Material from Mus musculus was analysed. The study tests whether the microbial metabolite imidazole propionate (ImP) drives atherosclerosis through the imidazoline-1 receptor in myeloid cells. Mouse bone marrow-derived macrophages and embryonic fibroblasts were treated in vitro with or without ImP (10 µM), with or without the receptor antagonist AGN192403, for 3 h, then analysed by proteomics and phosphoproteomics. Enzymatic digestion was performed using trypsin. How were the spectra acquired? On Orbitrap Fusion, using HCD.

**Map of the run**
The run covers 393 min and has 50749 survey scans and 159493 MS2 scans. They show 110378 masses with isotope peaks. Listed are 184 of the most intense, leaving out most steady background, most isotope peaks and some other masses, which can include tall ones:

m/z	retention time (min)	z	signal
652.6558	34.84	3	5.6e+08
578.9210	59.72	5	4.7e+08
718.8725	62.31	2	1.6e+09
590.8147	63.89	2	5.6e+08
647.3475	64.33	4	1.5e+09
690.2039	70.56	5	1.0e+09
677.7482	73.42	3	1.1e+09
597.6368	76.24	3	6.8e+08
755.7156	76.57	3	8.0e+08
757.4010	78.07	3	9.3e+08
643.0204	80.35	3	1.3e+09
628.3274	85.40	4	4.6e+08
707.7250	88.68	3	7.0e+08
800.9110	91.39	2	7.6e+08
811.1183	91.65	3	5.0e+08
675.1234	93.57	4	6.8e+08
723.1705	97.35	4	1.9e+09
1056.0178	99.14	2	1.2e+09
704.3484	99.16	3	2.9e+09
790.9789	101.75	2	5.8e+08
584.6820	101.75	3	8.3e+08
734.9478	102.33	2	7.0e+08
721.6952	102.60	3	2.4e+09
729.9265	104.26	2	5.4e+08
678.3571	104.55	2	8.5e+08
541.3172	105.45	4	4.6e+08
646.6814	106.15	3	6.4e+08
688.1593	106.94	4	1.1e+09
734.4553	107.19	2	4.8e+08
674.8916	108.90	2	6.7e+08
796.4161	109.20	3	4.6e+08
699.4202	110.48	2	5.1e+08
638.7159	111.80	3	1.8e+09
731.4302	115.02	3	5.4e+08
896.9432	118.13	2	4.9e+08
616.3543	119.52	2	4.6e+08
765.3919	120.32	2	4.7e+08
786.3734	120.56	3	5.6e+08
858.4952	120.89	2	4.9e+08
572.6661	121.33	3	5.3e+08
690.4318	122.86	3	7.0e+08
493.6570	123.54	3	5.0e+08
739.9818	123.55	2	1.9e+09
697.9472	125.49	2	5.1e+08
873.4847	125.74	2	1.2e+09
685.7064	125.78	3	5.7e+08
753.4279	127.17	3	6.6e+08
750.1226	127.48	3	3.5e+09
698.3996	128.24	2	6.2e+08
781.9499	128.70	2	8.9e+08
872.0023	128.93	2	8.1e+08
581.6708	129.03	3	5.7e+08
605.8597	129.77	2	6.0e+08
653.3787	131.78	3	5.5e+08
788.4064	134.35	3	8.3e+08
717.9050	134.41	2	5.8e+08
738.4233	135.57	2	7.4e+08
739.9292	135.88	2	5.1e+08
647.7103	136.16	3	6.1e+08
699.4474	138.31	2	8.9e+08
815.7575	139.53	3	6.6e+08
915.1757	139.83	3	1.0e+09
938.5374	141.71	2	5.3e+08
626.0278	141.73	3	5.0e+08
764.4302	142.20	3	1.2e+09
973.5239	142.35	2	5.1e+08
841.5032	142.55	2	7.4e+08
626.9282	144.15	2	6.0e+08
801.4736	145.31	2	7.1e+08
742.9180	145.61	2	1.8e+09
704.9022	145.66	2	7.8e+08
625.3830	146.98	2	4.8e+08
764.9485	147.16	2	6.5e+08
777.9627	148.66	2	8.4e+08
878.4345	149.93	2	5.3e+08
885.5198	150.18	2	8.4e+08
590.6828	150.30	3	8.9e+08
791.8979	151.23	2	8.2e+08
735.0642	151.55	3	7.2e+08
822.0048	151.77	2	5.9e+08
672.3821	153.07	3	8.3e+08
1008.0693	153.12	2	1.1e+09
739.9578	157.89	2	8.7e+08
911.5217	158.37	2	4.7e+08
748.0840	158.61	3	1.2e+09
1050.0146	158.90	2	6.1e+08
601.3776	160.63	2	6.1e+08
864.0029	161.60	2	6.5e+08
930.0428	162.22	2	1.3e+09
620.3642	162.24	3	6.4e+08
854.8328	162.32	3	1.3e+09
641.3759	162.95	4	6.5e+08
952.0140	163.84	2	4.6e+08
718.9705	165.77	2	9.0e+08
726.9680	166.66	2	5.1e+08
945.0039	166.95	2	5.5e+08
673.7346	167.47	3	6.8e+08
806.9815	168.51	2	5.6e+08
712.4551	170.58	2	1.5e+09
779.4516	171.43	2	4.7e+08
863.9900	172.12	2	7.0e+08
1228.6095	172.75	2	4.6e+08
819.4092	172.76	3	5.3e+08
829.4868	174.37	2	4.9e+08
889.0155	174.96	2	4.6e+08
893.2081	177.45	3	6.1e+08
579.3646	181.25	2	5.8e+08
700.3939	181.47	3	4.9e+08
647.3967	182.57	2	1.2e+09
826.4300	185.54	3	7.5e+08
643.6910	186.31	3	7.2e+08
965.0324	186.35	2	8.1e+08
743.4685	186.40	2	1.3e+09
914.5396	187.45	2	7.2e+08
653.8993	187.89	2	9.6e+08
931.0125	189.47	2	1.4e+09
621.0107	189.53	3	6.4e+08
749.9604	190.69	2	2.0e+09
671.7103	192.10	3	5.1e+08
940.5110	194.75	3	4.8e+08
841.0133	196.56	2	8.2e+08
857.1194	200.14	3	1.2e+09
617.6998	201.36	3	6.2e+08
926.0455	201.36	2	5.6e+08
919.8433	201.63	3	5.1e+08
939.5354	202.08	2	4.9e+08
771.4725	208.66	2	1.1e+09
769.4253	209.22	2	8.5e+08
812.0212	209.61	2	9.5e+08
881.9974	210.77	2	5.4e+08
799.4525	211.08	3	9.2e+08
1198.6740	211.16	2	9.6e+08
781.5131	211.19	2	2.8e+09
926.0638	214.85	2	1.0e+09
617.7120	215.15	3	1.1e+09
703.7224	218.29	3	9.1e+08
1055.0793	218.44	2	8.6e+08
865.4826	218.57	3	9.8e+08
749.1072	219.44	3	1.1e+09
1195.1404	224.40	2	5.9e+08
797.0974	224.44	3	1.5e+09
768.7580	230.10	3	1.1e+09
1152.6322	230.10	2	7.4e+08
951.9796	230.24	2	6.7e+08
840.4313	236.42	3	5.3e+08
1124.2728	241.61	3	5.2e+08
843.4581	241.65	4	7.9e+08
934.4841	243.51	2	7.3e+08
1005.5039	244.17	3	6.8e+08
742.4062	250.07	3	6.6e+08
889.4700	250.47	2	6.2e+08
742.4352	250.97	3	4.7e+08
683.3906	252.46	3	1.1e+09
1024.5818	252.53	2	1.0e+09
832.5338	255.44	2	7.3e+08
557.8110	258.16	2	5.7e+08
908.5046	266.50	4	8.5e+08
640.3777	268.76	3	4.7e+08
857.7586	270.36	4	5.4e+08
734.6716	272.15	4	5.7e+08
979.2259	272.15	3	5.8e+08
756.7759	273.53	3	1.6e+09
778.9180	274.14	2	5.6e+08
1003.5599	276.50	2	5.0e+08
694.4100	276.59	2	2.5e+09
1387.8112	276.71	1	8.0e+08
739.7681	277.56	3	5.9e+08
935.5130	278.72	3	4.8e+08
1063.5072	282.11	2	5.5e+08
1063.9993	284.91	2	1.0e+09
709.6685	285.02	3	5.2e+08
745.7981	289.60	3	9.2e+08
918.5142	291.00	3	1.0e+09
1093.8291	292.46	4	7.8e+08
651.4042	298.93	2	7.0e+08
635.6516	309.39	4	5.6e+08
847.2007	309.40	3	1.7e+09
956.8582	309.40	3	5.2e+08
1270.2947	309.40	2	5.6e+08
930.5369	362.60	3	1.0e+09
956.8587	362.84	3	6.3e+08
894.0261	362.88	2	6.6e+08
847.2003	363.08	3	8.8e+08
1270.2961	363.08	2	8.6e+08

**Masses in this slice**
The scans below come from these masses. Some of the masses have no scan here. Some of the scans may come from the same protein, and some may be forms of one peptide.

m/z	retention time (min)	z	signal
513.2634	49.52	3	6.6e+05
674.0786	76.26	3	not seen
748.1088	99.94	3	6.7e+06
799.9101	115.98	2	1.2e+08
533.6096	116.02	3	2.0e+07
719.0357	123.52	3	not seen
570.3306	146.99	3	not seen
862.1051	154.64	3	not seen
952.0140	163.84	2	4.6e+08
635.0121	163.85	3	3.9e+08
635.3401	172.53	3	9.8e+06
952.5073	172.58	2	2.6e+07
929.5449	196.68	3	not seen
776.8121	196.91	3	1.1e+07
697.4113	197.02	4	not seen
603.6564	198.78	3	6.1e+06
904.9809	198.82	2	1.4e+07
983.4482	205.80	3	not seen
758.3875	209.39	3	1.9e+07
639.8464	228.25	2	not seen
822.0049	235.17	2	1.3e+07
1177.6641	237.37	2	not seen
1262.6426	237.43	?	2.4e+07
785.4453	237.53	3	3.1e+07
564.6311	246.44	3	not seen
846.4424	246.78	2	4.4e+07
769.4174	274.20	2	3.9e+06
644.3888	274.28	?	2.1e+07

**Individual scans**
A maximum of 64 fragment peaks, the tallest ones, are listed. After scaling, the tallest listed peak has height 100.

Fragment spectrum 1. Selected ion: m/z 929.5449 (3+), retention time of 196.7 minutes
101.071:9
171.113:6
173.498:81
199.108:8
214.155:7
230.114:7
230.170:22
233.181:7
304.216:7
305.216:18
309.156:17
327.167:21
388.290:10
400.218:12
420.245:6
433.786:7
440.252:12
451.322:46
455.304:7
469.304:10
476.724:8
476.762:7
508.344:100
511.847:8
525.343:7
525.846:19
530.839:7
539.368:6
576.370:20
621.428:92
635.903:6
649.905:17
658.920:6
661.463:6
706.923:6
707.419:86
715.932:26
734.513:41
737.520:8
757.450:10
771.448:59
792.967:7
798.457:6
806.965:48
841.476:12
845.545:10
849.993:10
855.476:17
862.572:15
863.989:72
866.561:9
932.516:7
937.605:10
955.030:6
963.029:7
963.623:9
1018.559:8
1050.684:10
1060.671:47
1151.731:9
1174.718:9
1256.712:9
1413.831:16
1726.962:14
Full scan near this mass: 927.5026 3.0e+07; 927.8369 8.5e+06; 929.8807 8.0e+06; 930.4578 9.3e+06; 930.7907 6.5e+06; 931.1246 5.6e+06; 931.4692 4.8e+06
First choice: [+304.2071]-K[+304.2071]EALTFDQANPTQILGK[+304.2071] 99%
What each peak is: 101.071 = immonium Q, 171.113 = LG internal, 199.108 = PT internal, 230.114 = TQ internal, 305.216 = whole tag, 309.156 = PTQ-H2O internal, 327.167 = PTQ internal, 433.786 = b2 2+, 440.252 = PTQI internal, 451.322 = y1, 469.304 = b3 2+, 508.344 = y2, 525.846 = b4 2+, 530.839 = y7 2+, 576.370 = b5 2+, 621.428 = y3, 649.905 = b6 2+, 707.419 = b7 2+, 734.513 = y4, 737.520 = b1, 771.448 = b8 2+, 798.457 = b9-NH3 2+, 806.965 = b9 2+, 845.545 = y5-NH3, 855.476 = b10-NH3 2+, 862.572 = y5, 863.989 = b10 2+, 866.561 = b2, 937.605 = b3, 963.623 = y6, 1018.559 = b13-NH3 2+, 1050.684 = b4, 1060.671 = y7, 1151.731 = b5, 1174.718 = y8, 1413.831 = b7, 1726.962 = b10

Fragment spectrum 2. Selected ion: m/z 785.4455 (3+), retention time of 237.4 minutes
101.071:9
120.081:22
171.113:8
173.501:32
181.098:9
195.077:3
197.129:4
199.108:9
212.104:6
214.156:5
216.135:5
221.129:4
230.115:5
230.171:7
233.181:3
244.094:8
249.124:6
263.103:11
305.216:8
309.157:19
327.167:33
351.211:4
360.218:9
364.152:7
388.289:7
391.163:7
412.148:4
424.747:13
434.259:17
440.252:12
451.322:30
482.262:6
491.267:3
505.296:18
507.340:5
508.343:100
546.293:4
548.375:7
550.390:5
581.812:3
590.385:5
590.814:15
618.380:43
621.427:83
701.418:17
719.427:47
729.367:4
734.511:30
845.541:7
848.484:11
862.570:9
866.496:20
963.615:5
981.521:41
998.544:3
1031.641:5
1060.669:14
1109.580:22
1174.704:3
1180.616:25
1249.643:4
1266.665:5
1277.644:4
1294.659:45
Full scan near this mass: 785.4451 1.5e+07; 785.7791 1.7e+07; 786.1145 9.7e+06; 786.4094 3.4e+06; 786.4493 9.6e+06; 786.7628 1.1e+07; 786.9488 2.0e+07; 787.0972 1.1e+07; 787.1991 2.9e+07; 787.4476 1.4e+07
Compared with scan 1, the neutral mass is about 432.30 Da lighter. The peaks in common include that scan's y1, y2, y3, y4, y5, y6, y7 and y8. Shifted by that mass: that scan's b2 to 434.259 (b1 here), b3 to 505.296 (b2 here), b4 to 618.380 (b3 here), b5 to 719.427 (b4 here), b7 to 981.521 (b6 here).
First choice: [+304.2071]-EALTFDQANPTQILGK[+304.2071] 99%
What each peak is: 101.071 = immonium Q, 120.081 = immonium F, 171.113 = LG internal, 181.098 = PT-H2O internal, 199.108 = PT internal, 212.104 = NP internal, 221.129 = TF-CO internal, 230.115 = TQ internal, 244.094 = DQ internal, 249.124 = TF internal, 263.103 = FD internal, 305.216 = whole tag, 309.157 = PTQ-H2O internal, 327.167 = PTQ internal, 364.152 = TFD internal, 391.163 = FDQ internal, 434.259 = b1, 440.252 = PTQI internal, 451.322 = y1, 505.296 = b2, 508.343 = y2, 590.385 = a3, 618.380 = b3, 621.427 = y3, 701.418 = b4-H2O, 719.427 = b4, 734.511 = y4, 845.541 = y5-NH3, 848.484 = b5-H2O, 862.570 = y5, 866.496 = b5, 963.615 = y6, 981.521 = b6, 1060.669 = y7, 1109.580 = b7, 1174.704 = y8, 1180.616 = b8, 1266.665 = a9, 1277.644 = b9-NH3, 1294.659 = b9

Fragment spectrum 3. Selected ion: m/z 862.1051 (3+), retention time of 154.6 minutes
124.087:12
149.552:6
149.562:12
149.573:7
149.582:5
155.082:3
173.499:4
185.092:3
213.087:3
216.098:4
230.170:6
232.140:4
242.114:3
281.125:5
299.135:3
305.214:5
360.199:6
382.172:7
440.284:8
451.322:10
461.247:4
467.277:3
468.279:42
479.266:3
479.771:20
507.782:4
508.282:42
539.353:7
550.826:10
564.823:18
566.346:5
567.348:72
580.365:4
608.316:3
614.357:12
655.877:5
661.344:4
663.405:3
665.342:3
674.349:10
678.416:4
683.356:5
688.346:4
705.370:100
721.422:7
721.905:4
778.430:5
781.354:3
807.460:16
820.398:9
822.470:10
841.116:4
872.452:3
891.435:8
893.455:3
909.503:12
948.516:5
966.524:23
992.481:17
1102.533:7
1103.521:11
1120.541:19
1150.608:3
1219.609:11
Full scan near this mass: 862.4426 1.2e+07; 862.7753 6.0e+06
First choice: [+304.2071]-YVPGTSGPSNTVQTADPFTGAGR 99%
What each peak is: 155.082 = PG internal, 185.092 = PS internal, 213.087 = DP internal, 216.098 = NT internal, 232.140 = y2, 242.114 = SGP internal, 281.125 = PSN-H2O internal, 299.135 = PSN internal, 305.214 = whole tag, 360.199 = y4, 440.284 = a1, 461.247 = y5, 468.279 = b1, 539.353 = a2, 567.348 = b2, 608.316 = y6, 688.346 = y7-NH3, 705.370 = y7, 721.422 = b4, 820.398 = y8, 822.470 = b5, 891.435 = y9, 909.503 = b6, 948.516 = b7-H2O, 966.524 = b7, 992.481 = y10, 1102.533 = y11-H2O, 1103.521 = y11-NH3, 1120.541 = y11, 1150.608 = b9, 1219.609 = y12

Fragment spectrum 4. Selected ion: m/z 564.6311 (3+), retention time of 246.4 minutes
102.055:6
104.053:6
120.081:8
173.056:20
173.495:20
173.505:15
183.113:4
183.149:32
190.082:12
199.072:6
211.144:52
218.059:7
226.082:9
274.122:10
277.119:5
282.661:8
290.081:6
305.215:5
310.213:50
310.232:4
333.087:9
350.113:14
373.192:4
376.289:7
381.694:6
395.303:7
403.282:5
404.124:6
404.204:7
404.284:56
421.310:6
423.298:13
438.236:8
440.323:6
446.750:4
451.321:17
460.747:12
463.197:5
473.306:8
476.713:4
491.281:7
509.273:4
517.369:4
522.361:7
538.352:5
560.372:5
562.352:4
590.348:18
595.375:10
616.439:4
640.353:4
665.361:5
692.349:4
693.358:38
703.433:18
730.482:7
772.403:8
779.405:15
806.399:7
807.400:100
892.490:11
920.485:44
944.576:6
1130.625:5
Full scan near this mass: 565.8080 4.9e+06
First choice: [+304.2071]-VC[+57.0215]ENIPIVLC[+57.0215]GN 99%
What each peak is: 102.055 = immonium E, 173.056 = y2-NH3, 190.082 = y2, 305.215 = whole tag, 310.213 = PIV internal, 333.087 = y3-NH3, 350.113 = y3, 373.192 = VLC[+57.0215] internal, 376.289 = a1, 404.124 = C[+57.0215]EN internal, 404.284 = b1, 423.298 = IPIV internal, 463.197 = y4, 640.353 = PIVLC[+57.0215]G internal, 665.361 = a3, 693.358 = b3, 772.403 = y7, 779.405 = a4, 807.400 = b4, 892.490 = a5, 920.485 = b5, 1130.625 = b7

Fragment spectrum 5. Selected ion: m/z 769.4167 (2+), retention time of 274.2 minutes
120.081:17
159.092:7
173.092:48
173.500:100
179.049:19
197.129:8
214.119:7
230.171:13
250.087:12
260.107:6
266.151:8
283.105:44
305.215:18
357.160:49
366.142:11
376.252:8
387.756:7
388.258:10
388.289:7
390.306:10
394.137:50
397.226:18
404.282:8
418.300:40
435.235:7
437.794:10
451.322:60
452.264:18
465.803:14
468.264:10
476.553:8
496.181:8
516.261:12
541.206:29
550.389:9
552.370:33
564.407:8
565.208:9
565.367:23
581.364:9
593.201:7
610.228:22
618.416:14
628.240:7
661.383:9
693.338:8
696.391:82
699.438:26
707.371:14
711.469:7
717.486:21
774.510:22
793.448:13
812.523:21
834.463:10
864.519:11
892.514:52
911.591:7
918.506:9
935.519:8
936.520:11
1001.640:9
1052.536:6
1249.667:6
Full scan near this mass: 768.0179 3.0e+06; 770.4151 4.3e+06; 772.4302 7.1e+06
First choice: [+304.2071]-IYDPVC[+57.0215]LTVPG 99%
What each peak is: 173.092 = y2, 305.215 = whole tag, 357.160 = PVC[+57.0215] internal, 390.306 = a1, 418.300 = b1, 581.364 = b2, 696.391 = b3, 793.448 = b4, 864.519 = a5, 892.514 = b5, 1052.536 = b6

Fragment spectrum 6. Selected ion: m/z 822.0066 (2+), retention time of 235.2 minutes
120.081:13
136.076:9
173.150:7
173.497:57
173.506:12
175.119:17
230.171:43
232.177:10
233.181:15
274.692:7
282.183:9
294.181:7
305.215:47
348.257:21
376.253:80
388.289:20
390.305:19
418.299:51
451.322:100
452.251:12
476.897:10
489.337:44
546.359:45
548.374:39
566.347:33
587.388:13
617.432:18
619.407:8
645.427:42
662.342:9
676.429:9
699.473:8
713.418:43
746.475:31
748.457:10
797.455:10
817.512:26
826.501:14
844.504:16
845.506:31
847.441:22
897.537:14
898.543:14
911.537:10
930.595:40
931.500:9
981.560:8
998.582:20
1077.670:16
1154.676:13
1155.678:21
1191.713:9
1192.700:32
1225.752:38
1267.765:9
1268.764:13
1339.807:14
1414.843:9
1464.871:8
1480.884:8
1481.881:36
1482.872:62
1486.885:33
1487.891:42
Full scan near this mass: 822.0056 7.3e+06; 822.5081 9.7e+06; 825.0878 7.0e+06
First choice: [+304.2071]-ALNTILFDK[+304.2071] 50%; [+304.2071]-ANLTILFDK[+304.2071] 20%
Two adjacent residues could be the other way round.
What each peak is (best match): 120.081 = immonium F, 305.215 = whole tag, 348.257 = a1, 376.253 = b1, 451.322 = y1, 489.337 = b2, 566.347 = y2, 713.418 = y3, 817.512 = b5, 826.501 = y4, 930.595 = b6, 1077.670 = b7, 1154.676 = y7, 1192.700 = b8, 1267.765 = y8, 1268.764 = y8 isotope

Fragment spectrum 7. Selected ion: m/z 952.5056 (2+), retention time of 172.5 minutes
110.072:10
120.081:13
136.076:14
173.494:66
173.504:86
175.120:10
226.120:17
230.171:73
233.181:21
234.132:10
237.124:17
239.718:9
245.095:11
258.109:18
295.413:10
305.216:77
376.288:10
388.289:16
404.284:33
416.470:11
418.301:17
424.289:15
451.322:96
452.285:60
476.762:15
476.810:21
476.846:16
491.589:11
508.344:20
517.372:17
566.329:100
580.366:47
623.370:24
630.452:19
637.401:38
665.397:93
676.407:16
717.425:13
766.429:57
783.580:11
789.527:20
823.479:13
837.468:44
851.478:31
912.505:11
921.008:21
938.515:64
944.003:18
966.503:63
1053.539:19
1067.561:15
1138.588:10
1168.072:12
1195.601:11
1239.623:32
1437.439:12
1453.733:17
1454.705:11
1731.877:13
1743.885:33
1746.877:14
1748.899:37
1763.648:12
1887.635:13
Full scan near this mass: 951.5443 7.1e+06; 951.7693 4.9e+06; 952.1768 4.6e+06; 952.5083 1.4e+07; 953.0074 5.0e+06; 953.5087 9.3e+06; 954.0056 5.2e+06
First choice: [+304.2071]-FNVWDTAGQ[+0.9840]EK[+304.2071] 99%
What each peak is: 120.081 = immonium F, 258.109 = AGQ[+0.9840] internal, 305.216 = whole tag, 424.289 = a1, 451.322 = y1, 452.285 = b1, 566.329 = b2, 580.366 = y2, 637.401 = a3, 665.397 = b3, 766.429 = y4, 823.479 = a4, 837.468 = y5, 851.478 = b4, 938.515 = y6, 944.003 = precursor-NH3 2+, 966.503 = b5, 1053.539 = y7, 1067.561 = b6, 1138.588 = b7, 1195.601 = b8, 1239.623 = y8

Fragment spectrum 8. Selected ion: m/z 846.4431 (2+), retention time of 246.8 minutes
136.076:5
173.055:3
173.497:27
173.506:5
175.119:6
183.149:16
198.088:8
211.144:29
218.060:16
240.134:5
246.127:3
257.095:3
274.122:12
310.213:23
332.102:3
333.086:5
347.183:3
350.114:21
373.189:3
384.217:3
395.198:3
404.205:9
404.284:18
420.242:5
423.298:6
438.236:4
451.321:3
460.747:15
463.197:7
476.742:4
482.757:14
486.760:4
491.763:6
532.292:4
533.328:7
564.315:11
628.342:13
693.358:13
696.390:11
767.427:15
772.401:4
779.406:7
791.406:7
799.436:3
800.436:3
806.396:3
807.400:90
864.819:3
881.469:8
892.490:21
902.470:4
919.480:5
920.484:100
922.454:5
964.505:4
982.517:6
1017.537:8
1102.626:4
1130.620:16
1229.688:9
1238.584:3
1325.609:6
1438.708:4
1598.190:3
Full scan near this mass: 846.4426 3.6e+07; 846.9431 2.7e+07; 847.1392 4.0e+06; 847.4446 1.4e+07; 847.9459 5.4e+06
Same neutral mass as scan 4, at another charge and at about the same time. Shared peaks include scan 4's b1, b3, b4, b5, b7, y3, y4 and y7.
First choice: [+304.2071]-VC[+57.0215]ENIPIVLC[+57.0215]GN 99%
What each peak is: 173.055 = y2-NH3, 183.149 = IP-CO internal, 211.144 = IP internal, 218.060 = C[+57.0215]G internal, 246.127 = LC[+57.0215]-CO internal, 274.122 = LC[+57.0215] internal, 310.213 = PIV internal, 332.102 = y3-H2O, 333.086 = y3-NH3, 350.114 = y3, 373.189 = VLC[+57.0215] internal, 404.284 = b1, 423.298 = IPIV internal, 463.197 = y4, 564.315 = b2, 693.358 = b3, 772.401 = y7, 779.406 = a4, 807.400 = b4, 892.490 = a5, 902.470 = b5-H2O, 920.484 = b5, 1017.537 = b6, 1102.626 = a7, 1130.620 = b7, 1229.688 = b8

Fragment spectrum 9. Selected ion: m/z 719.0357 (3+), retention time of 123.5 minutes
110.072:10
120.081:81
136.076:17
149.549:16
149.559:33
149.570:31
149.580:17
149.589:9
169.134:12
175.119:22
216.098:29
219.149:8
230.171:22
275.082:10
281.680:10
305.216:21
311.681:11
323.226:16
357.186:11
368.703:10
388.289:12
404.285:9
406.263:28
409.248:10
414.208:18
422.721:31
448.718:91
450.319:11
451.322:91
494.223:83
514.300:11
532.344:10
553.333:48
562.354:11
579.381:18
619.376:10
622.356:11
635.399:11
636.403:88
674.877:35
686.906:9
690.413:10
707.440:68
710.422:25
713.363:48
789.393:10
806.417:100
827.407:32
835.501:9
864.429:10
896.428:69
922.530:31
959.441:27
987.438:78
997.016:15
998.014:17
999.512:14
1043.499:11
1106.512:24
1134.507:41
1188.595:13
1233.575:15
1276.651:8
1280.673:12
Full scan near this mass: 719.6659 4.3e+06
First choice: [+304.2071]-TFC[+57.0215]NC[+57.0215]FVSQAGQK[+304.2071] 99%
What each peak is: 120.081 = immonium F, 216.098 = SQ internal, 275.082 = C[+57.0215]N internal, 281.680 = y2-NH3 2+, 305.216 = whole tag, 406.263 = b1, 451.322 = y1, 553.333 = b2, 562.354 = y2-NH3, 579.381 = y2, 619.376 = y3-NH3, 636.403 = y3, 690.413 = y4-NH3, 707.440 = y4, 713.363 = b3, 827.407 = b4, 835.501 = y5, 922.530 = y6, 959.441 = a5, 987.438 = b5, 1106.512 = a6, 1134.507 = b6, 1233.575 = b7

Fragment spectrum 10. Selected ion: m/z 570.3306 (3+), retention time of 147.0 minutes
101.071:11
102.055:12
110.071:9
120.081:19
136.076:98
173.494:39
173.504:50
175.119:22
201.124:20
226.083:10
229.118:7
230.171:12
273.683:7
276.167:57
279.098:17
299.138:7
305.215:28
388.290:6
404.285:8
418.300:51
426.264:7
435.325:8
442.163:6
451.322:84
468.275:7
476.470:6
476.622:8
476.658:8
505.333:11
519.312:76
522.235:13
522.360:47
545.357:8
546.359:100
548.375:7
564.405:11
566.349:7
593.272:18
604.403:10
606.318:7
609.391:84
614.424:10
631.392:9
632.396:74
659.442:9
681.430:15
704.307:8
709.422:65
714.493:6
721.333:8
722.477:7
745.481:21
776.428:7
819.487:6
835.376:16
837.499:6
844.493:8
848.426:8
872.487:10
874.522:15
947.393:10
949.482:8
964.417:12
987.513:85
First choice: [+304.2071]-LQYYDISAK[+304.2071] 99%
What each peak is: 101.071 = immonium Q, 136.076 = immonium Y, 201.124 = IS internal, 229.118 = DI internal, 279.098 = YD internal, 305.215 = whole tag, 418.300 = b1, 442.163 = YYD internal, 451.322 = y1, 505.333 = y2-NH3, 522.360 = y2, 546.359 = b2, 609.391 = y3, 681.430 = a3, 709.422 = b3, 722.477 = y4, 819.487 = y5-H2O, 837.499 = y5, 844.493 = a4, 872.487 = b4, 987.513 = b5

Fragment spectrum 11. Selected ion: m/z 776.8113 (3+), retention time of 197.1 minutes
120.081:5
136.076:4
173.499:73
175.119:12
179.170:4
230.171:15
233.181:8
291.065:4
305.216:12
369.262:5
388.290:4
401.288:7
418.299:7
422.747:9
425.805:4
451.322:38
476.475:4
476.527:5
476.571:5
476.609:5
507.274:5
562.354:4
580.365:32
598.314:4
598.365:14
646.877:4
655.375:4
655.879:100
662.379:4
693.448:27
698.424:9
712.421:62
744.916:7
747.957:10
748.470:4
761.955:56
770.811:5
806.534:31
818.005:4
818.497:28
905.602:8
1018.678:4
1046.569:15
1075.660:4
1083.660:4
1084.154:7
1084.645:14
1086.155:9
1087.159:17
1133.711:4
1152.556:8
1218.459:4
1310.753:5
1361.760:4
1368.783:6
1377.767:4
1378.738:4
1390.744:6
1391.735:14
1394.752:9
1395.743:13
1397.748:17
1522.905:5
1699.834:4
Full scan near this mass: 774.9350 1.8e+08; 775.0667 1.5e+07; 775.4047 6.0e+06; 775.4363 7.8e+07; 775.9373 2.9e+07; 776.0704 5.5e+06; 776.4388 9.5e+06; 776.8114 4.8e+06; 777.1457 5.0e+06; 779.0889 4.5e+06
First choice: [+304.2071]-K[+304.2071]LTEDDLVLLEK[+304.2071] 99%
What each peak is: 305.216 = whole tag, 369.262 = b1 2+, 425.805 = b2 2+, 451.322 = y1, 562.354 = y2-H2O, 580.365 = y2, 598.365 = b5 2+, 646.877 = b6-H2O 2+, 655.879 = b6 2+, 693.448 = y3, 712.421 = b7 2+, 761.955 = b8 2+, 770.811 = precursor-H2O 3+, 806.534 = y4, 818.497 = b9 2+, 905.602 = y5, 1018.678 = y6, 1133.711 = y7, 1310.753 = b6, 1522.905 = b8

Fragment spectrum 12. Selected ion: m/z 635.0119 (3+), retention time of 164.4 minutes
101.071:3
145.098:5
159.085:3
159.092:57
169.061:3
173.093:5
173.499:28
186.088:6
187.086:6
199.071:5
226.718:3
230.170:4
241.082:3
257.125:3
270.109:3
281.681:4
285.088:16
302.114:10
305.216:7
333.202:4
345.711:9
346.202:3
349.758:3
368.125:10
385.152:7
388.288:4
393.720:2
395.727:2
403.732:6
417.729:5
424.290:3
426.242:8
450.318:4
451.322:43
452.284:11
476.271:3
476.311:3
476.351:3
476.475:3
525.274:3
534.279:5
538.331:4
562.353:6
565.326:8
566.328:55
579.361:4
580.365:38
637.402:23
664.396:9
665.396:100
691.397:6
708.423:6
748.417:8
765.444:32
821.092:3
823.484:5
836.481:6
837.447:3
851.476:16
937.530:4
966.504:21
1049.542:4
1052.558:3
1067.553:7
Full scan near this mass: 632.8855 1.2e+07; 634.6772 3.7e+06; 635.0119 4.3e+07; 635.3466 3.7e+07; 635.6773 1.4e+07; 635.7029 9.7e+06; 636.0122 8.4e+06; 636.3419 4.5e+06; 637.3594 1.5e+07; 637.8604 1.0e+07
Compared with scan 7, this peptide measures about 0.98 Da lighter. Recurring here: scan 7's b1, b2, b3, b4, b5, b6, y1 and y2. Shifted by that mass: scan 7's y4 to 765.444, y5 to 836.481, y6 to 937.530, y7 to 1052.558.
First choice: [+304.2071]-FNVWDTAGQEK[+304.2071] 99%
What each peak is: 101.071 = immonium Q, 145.098 = TA-CO internal, 159.092 = immonium W, 173.093 = TA internal, 186.088 = GQ internal, 257.125 = AGQ internal, 281.681 = y2-H2O 2+, 302.114 = WD internal, 305.216 = whole tag, 345.711 = y3-H2O 2+, 346.202 = y3-NH3 2+, 424.290 = a1, 451.322 = y1, 452.284 = b1, 538.331 = a2, 562.353 = y2-H2O, 566.328 = b2, 580.365 = y2, 637.402 = a3, 665.396 = b3, 691.397 = y3-NH3, 708.423 = y3, 748.417 = y4-NH3, 765.444 = y4, 823.484 = a4, 836.481 = y5, 851.476 = b4, 937.530 = y6, 966.504 = b5, 1049.542 = b6-H2O, 1052.558 = y7, 1067.553 = b6

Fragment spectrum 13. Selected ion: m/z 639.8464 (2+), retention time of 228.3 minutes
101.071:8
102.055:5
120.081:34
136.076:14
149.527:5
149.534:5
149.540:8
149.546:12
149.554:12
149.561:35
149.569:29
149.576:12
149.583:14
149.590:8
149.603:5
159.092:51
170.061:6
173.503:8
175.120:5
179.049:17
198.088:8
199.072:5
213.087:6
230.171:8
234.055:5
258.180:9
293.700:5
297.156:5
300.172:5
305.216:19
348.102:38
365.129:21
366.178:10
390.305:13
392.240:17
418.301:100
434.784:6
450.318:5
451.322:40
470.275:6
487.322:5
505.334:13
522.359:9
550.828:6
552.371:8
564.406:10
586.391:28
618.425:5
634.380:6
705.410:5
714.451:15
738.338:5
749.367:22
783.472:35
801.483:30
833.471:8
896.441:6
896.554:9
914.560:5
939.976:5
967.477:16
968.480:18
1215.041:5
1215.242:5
First choice: [+304.2071]-LPAQSIWC[+57.0215] 99%
What each peak is: 101.071 = immonium Q, 159.092 = immonium W, 179.049 = y1, 297.156 = PAQ internal, 305.216 = whole tag, 365.129 = y2, 390.305 = a1, 418.301 = b1, 586.391 = b3, 714.451 = b4, 783.472 = b5-H2O, 801.483 = b5, 896.554 = b6-H2O, 914.560 = b6

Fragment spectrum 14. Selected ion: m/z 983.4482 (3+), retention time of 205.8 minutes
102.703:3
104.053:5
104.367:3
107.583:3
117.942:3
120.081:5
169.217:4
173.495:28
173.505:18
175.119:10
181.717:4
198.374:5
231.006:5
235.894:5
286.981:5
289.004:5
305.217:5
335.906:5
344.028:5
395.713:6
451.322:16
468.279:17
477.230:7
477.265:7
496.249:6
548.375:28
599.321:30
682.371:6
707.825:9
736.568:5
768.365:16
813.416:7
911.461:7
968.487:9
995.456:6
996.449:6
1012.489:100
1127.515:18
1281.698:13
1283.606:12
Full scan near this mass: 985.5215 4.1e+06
First choice: [+304.2071]-YMPGSAGMDTTM[+15.9949]TGVDPFTGNSAYR isolated at M+1 45%; [+304.2071]-YMPGSAGM[+15.9949]DTTMTGVDPFTGNSAYR isolated at M+1 45%
Positional isomers that this scan does not fully resolve.
What each peak is (best match): 104.053 = immonium M, 120.081 = immonium F, 175.119 = y1, 305.217 = whole tag, 468.279 = b1, 496.249 = y4, 599.321 = b2, 768.365 = y7, 911.461 = b6, 968.487 = b7, 995.456 = y9-NH3, 1012.489 = y9, 1127.515 = y10, 1283.606 = y12

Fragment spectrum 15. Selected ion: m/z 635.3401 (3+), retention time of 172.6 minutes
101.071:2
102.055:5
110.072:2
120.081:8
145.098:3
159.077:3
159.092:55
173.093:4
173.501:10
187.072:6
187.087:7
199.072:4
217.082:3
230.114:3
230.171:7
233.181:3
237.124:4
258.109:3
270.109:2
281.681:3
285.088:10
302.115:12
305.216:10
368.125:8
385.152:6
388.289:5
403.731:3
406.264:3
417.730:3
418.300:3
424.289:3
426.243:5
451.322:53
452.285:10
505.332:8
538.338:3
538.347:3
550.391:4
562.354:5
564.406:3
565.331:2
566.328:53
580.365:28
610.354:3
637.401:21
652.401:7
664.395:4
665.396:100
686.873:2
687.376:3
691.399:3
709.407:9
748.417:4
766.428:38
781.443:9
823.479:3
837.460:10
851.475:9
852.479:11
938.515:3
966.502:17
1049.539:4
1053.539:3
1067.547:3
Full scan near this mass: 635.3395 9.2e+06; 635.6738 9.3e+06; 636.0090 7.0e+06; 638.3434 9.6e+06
The same neutral mass as scan 7, at another charge and at about the same time. Recurring here: that scan's b5, b6, y1, y2, y4, y5, y6 and y7.
First choice: [+304.2071]-FNVWDTAGQ[+0.9840]EK[+304.2071] 99%
What each peak is: 102.055 = immonium E, 120.081 = immonium F, 145.098 = TA-CO internal, 159.077 = GQ[+0.9840]-CO internal, 159.092 = immonium W, 173.093 = TA internal, 187.072 = GQ[+0.9840] internal, 199.072 = DT-H2O internal, 217.082 = DT internal, 230.114 = TAG internal, 258.109 = AGQ[+0.9840] internal, 281.681 = y2-H2O 2+, 302.115 = WD internal, 305.216 = whole tag, 424.289 = a1, 451.322 = y1, 452.285 = b1, 562.354 = y2-H2O, 566.328 = b2, 580.365 = y2, 637.401 = a3, 665.396 = b3, 691.399 = y3-H2O, 709.407 = y3, 748.417 = y4-H2O, 766.428 = y4, 823.479 = a4, 837.460 = y5, 851.475 = b4, 938.515 = y6, 966.502 = b5, 1049.539 = b6-H2O, 1053.539 = y7, 1067.547 = b6

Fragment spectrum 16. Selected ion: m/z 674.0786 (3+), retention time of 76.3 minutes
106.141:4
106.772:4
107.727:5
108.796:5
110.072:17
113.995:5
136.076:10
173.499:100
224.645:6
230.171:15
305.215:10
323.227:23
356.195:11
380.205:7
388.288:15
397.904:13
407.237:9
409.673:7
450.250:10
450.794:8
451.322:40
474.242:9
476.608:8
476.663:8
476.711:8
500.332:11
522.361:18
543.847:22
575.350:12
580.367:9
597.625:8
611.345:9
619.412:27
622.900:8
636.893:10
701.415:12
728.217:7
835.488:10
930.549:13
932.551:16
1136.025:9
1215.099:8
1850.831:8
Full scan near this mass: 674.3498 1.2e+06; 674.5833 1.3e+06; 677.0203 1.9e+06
First choice: [+304.2071]-K[+304.2071]YVSVSEPAK[+304.2071] 99%
What each peak is: 136.076 = immonium Y, 305.215 = whole tag, 450.794 = b2 2+, 451.322 = y1, 500.332 = b3 2+, 522.361 = y2, 543.847 = b4 2+, 619.412 = y3, 636.893 = b6 2+, 701.415 = b7 2+, 835.488 = y5

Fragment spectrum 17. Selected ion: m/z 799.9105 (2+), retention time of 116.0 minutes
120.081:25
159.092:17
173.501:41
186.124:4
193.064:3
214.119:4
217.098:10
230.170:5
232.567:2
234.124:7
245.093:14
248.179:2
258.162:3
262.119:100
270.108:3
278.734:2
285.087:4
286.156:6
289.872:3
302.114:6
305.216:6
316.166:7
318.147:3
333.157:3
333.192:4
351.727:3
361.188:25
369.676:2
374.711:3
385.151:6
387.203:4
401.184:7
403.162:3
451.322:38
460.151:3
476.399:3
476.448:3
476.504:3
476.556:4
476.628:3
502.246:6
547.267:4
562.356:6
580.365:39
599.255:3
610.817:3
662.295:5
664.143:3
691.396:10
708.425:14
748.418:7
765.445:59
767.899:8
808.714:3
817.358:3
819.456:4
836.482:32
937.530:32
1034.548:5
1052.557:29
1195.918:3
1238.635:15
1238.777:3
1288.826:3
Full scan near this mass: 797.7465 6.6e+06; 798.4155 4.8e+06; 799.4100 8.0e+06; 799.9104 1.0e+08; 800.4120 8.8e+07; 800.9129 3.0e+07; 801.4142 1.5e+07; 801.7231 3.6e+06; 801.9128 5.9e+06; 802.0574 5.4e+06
Against scan 12, the neutral mass is about 304.21 Da lighter. The peaks in common include scan 12's y1, y2, y3, y4, y5, y6 and y7. Shifted by that mass: that scan's b2 to 262.119, b3 to 361.188, b4 to 547.267, b5 to 662.295.
First choice: FNVWDTAGQEK[+304.2071] 99%
What each peak is: 120.081 = immonium F, 159.092 = immonium W, 186.124 = NV-CO internal, 214.119 = NV internal, 234.124 = a2, 245.093 = b2-NH3, 258.162 = VW-CO internal, 262.119 = b2, 286.156 = VW internal, 302.114 = WD internal, 305.216 = whole tag, 333.192 = a3, 361.188 = b3, 385.151 = WDT-H2O internal, 401.184 = VWD internal, 403.162 = WDT internal, 451.322 = y1, 547.267 = b4, 562.356 = y2-H2O, 580.365 = y2, 610.817 = y8-H2O 2+, 662.295 = b5, 691.396 = y3-NH3, 708.425 = y3, 748.418 = y4-NH3, 765.445 = y4, 817.358 = b7-NH3, 819.456 = y5-NH3, 836.482 = y5, 937.530 = y6, 1034.548 = y7-H2O, 1052.557 = y7, 1238.635 = y8

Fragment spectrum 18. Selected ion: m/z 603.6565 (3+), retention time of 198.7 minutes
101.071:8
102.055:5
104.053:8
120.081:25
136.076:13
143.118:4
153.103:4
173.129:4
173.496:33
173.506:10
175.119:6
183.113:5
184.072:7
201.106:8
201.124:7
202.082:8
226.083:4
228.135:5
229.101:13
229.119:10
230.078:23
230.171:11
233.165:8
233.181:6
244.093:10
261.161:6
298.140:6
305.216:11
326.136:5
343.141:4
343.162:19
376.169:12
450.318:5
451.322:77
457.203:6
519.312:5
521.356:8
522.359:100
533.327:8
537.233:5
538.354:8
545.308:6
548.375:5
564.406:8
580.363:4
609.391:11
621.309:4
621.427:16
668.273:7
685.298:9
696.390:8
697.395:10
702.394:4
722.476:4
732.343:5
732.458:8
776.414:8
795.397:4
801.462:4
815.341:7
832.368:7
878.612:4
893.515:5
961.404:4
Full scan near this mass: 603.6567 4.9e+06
First choice: NDLNPMFLDQVAK[+304.2071] 99%
What each peak is: 101.071 = immonium Q, 104.053 = immonium M, 120.081 = immonium F, 201.106 = PM-CO internal, 201.124 = DL-CO internal, 202.082 = a2, 228.135 = LN internal, 229.101 = PM internal, 229.119 = DL internal, 230.078 = b2, 233.165 = FL-CO internal, 244.093 = DQ internal, 261.161 = FL internal, 305.216 = whole tag, 326.136 = b3-NH3, 343.141 = NPM internal, 343.162 = b3, 376.169 = PMF internal, 451.322 = y1, 457.203 = b4, 522.359 = y2, 537.233 = b5-NH3, 621.427 = y3, 668.273 = b6-NH3, 685.298 = b6, 732.343 = PMFLDQ internal, 732.458 = y4-NH3, 815.341 = b7-NH3, 832.368 = b7

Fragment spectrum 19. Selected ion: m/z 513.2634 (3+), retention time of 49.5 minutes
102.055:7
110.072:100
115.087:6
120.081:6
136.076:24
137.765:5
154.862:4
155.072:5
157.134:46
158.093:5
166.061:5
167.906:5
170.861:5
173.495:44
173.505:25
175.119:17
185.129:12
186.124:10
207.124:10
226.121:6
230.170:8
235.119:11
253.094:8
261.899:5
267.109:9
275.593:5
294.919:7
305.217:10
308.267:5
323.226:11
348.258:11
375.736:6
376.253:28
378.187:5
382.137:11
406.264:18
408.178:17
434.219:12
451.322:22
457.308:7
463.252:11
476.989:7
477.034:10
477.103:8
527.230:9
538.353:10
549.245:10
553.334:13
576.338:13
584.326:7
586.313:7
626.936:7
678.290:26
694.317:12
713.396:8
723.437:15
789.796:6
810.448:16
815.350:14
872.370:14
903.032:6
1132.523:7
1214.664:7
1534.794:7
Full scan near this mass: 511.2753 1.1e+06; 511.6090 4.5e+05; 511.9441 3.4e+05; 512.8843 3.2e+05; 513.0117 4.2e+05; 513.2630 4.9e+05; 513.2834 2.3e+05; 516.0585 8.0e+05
First choice: [+304.2071]-TFLGHEDC[+57.0215]VR 99%
What each peak is: 102.055 = immonium E, 110.072 = immonium H, 120.081 = immonium F, 158.093 = y1-NH3, 175.119 = y1, 305.217 = whole tag, 382.137 = HED internal, 406.264 = b1, 408.178 = y6 2+, 434.219 = y3, 549.245 = y4, 553.334 = b2, 678.290 = y5, 723.437 = b4, 815.350 = y6, 872.370 = y7, 1132.523 = y9

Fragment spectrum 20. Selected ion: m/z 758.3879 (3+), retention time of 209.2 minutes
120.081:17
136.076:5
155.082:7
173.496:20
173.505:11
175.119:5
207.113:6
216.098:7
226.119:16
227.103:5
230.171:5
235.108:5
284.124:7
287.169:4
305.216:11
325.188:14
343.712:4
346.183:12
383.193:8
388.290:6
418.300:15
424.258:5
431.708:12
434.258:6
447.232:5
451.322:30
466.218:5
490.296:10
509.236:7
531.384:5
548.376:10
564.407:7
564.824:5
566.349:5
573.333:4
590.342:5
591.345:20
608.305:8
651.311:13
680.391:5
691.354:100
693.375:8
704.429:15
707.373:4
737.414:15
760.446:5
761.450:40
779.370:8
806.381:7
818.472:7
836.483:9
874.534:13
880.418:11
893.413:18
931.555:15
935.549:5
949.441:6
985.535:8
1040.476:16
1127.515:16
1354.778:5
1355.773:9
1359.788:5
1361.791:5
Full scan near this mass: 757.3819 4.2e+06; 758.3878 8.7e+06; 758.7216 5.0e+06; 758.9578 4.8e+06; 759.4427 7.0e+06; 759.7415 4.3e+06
First choice: [+304.2071]-GQTLGLGNTSFSDPFTGGGR 99%
What each peak is: 120.081 = immonium F, 175.119 = y1, 207.113 = SF-CO internal, 216.098 = NT internal, 235.108 = SF internal, 305.216 = whole tag, 346.183 = y4, 447.232 = y5, 490.296 = b2, 573.333 = b3-H2O, 591.345 = b3, 691.354 = y7, 704.429 = b4, 761.450 = b5, 806.381 = y8, 874.534 = b6, 893.413 = y9, 931.555 = b7, 1040.476 = y10, 1127.515 = y11

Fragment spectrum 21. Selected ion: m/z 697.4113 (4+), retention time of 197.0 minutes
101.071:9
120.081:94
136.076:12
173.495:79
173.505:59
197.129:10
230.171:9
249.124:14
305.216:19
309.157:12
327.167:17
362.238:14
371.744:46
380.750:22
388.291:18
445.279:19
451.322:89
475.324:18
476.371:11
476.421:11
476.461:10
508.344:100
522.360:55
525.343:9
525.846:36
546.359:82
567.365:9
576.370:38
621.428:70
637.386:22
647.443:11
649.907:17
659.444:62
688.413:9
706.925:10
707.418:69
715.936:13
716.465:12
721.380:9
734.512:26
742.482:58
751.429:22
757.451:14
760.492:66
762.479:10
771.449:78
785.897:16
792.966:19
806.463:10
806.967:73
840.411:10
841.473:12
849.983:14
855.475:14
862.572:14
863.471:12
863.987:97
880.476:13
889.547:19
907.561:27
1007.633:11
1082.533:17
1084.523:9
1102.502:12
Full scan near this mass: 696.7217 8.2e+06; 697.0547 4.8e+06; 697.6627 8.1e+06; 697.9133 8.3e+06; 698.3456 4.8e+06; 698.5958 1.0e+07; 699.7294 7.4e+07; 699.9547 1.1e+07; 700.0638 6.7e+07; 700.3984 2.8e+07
Same neutral mass as scan 1, in a different charge state and at about the same time. The peaks in common include scan 1's b8 2+, b9 2+, b10 2+, y1, y2, y3, y4 and y5.
First choice: [+304.2071]-K[+304.2071]EALTFDQANPTQILGK[+304.2071] 99%
What each peak is: 101.071 = immonium Q, 120.081 = immonium F, 249.124 = TF internal, 305.216 = whole tag, 309.157 = PTQ-H2O internal, 327.167 = PTQ internal, 451.322 = y1, 508.344 = y2, 525.846 = b4 2+, 567.365 = b5-H2O 2+, 576.370 = b5 2+, 621.428 = y3, 649.907 = b6 2+, 707.418 = b7 2+, 734.512 = y4, 771.449 = b8 2+, 806.967 = b9 2+, 855.475 = b10-NH3 2+, 862.572 = y5, 863.987 = b10 2+

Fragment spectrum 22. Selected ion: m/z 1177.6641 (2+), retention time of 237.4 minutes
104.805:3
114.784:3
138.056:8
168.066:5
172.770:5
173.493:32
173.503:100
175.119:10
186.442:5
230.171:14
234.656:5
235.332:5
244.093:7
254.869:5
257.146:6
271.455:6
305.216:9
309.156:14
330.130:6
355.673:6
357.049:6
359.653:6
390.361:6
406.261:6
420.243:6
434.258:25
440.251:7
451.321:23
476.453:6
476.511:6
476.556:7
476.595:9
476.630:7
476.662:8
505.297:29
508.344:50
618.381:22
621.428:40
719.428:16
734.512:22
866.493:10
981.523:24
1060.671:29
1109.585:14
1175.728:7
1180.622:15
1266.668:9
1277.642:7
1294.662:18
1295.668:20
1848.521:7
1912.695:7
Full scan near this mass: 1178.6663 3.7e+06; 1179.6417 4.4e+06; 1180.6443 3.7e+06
The same neutral mass as scan 2, at another charge and at about the same time. Recurring here: that scan's b7, b8, b9, y1, y2, y3, y4 and y7.
First choice: [+304.2071]-EALTFDQANPTQILGK[+304.2071] 99%
What each peak is: 244.093 = DQ internal, 305.216 = whole tag, 406.261 = a1, 434.258 = b1, 440.251 = PTQI internal, 451.321 = y1, 505.297 = b2, 508.344 = y2, 618.381 = b3, 621.428 = y3, 719.428 = b4, 734.512 = y4, 866.493 = b5, 981.523 = b6, 1060.671 = y7, 1109.585 = b7, 1180.622 = b8, 1266.668 = a9, 1277.642 = b9-NH3, 1294.662 = b9, 1295.668 = b9 isotope

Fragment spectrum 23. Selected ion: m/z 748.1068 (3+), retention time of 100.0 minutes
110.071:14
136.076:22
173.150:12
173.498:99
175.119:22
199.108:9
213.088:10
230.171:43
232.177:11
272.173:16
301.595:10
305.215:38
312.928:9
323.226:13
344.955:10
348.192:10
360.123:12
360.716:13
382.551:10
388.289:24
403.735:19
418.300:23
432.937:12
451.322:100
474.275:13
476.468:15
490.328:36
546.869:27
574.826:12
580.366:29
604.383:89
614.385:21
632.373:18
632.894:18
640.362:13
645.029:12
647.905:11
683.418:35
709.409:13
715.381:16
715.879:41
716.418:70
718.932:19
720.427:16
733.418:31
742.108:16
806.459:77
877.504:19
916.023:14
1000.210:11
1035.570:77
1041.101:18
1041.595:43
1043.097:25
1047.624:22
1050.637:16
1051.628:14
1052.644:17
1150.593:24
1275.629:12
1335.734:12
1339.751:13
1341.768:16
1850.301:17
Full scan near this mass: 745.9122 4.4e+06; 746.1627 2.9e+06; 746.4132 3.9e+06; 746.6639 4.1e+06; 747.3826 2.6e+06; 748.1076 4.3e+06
First choice: [+304.2071]-LK[+304.2071]ELN[+0.9840]GTAPEEK[+304.2071] 99%
What each peak is: 305.215 = whole tag, 403.735 = y4 2+, 418.300 = b1, 451.322 = y1, 490.328 = b3 2+, 546.869 = b4 2+, 580.366 = y2, 604.383 = b5 2+, 632.894 = b6 2+, 683.418 = b7 2+, 709.409 = y3, 718.932 = b8 2+, 742.108 = precursor-H2O 3+, 806.459 = y4, 877.504 = y5, 1035.570 = y7, 1150.593 = y8

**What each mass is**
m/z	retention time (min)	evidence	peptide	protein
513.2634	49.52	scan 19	[+304.2071]-TFLGHEDC[+57.0215]VR	Plaa
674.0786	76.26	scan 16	[+304.2071]-K[+304.2071]YVSVSEPAK[+304.2071]	Plaa
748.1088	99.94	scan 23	[+304.2071]-LK[+304.2071]ELN[+0.9840]GTAPEEK[+304.2071]	Plaa
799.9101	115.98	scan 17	FNVWDTAGQEK[+304.2071]	Ran (or a close relative)
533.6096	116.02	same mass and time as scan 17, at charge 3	FNVWDTAGQEK[+304.2071]	Ran (or a close relative)
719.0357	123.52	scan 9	[+304.2071]-TFC[+57.0215]NC[+57.0215]FVSQAGQK[+304.2071]	Plaa
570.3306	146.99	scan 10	[+304.2071]-LQYYDISAK[+304.2071]	Ran
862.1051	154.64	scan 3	[+304.2071]-YVPGTSGPSNTVQTADPFTGAGR	Plaa
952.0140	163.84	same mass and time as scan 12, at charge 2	[+304.2071]-FNVWDTAGQEK[+304.2071]	Ran (or a close relative)
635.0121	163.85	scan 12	[+304.2071]-FNVWDTAGQEK[+304.2071]	Ran (or a close relative)
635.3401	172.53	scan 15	[+304.2071]-FNVWDTAGQ[+0.9840]EK[+304.2071]	Ran (or a close relative)
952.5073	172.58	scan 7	[+304.2071]-FNVWDTAGQ[+0.9840]EK[+304.2071]	Ran (or a close relative)
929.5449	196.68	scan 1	[+304.2071]-K[+304.2071]EALTFDQANPTQILGK[+304.2071]	Plaa
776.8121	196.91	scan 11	[+304.2071]-K[+304.2071]LTEDDLVLLEK[+304.2071]	Plaa
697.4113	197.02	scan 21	[+304.2071]-K[+304.2071]EALTFDQANPTQILGK[+304.2071]	Plaa
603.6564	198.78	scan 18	NDLNPMFLDQVAK[+304.2071]	Plaa
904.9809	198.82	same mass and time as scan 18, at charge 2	NDLNPMFLDQVAK[+304.2071]	Plaa
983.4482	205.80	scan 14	[+304.2071]-YMPGSAGMDTTM[+15.9949]TGVDPFTGNSAYR isolated at M+1 (site uncertain)	Plaa
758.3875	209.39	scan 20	[+304.2071]-GQTLGLGNTSFSDPFTGGGR	Plaa
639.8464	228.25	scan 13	[+304.2071]-LPAQSIWC[+57.0215]	Plaa
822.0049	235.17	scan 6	[+304.2071]-ALNTILFDK[+304.2071] (uncertain)	-
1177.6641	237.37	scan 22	[+304.2071]-EALTFDQANPTQILGK[+304.2071]	Plaa
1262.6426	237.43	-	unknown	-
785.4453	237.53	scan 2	[+304.2071]-EALTFDQANPTQILGK[+304.2071]	Plaa
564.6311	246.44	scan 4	[+304.2071]-VC[+57.0215]ENIPIVLC[+57.0215]GN	Ran (or a close relative)
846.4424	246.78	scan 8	[+304.2071]-VC[+57.0215]ENIPIVLC[+57.0215]GN	Ran (or a close relative)
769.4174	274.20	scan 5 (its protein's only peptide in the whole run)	[+304.2071]-IYDPVC[+57.0215]LTVPG	Pex7 (rests on one peptide)
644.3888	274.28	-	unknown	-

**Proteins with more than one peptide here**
- Scans 1, 2, 3, 9, 11, 13, 14, 16, 18, 19, 20, 21, 22 and 23: 12 peptides of Phospholipase A-2-activating protein (Plaa, P27612). These scans cover residues 186-195, 269-276, 437-449, 457-524, 538-578, 661-673 and 773-782 of its 794 residues.
- Scans 4, 7, 8, 10, 12, 15 and 17: 3 peptides of GTP-binding nuclear protein Ran (Ran, P62827). These scans cover residues 61-71, 111-122 and 144-152 of its 216 residues. 2 of the peptides could also come from a close relative.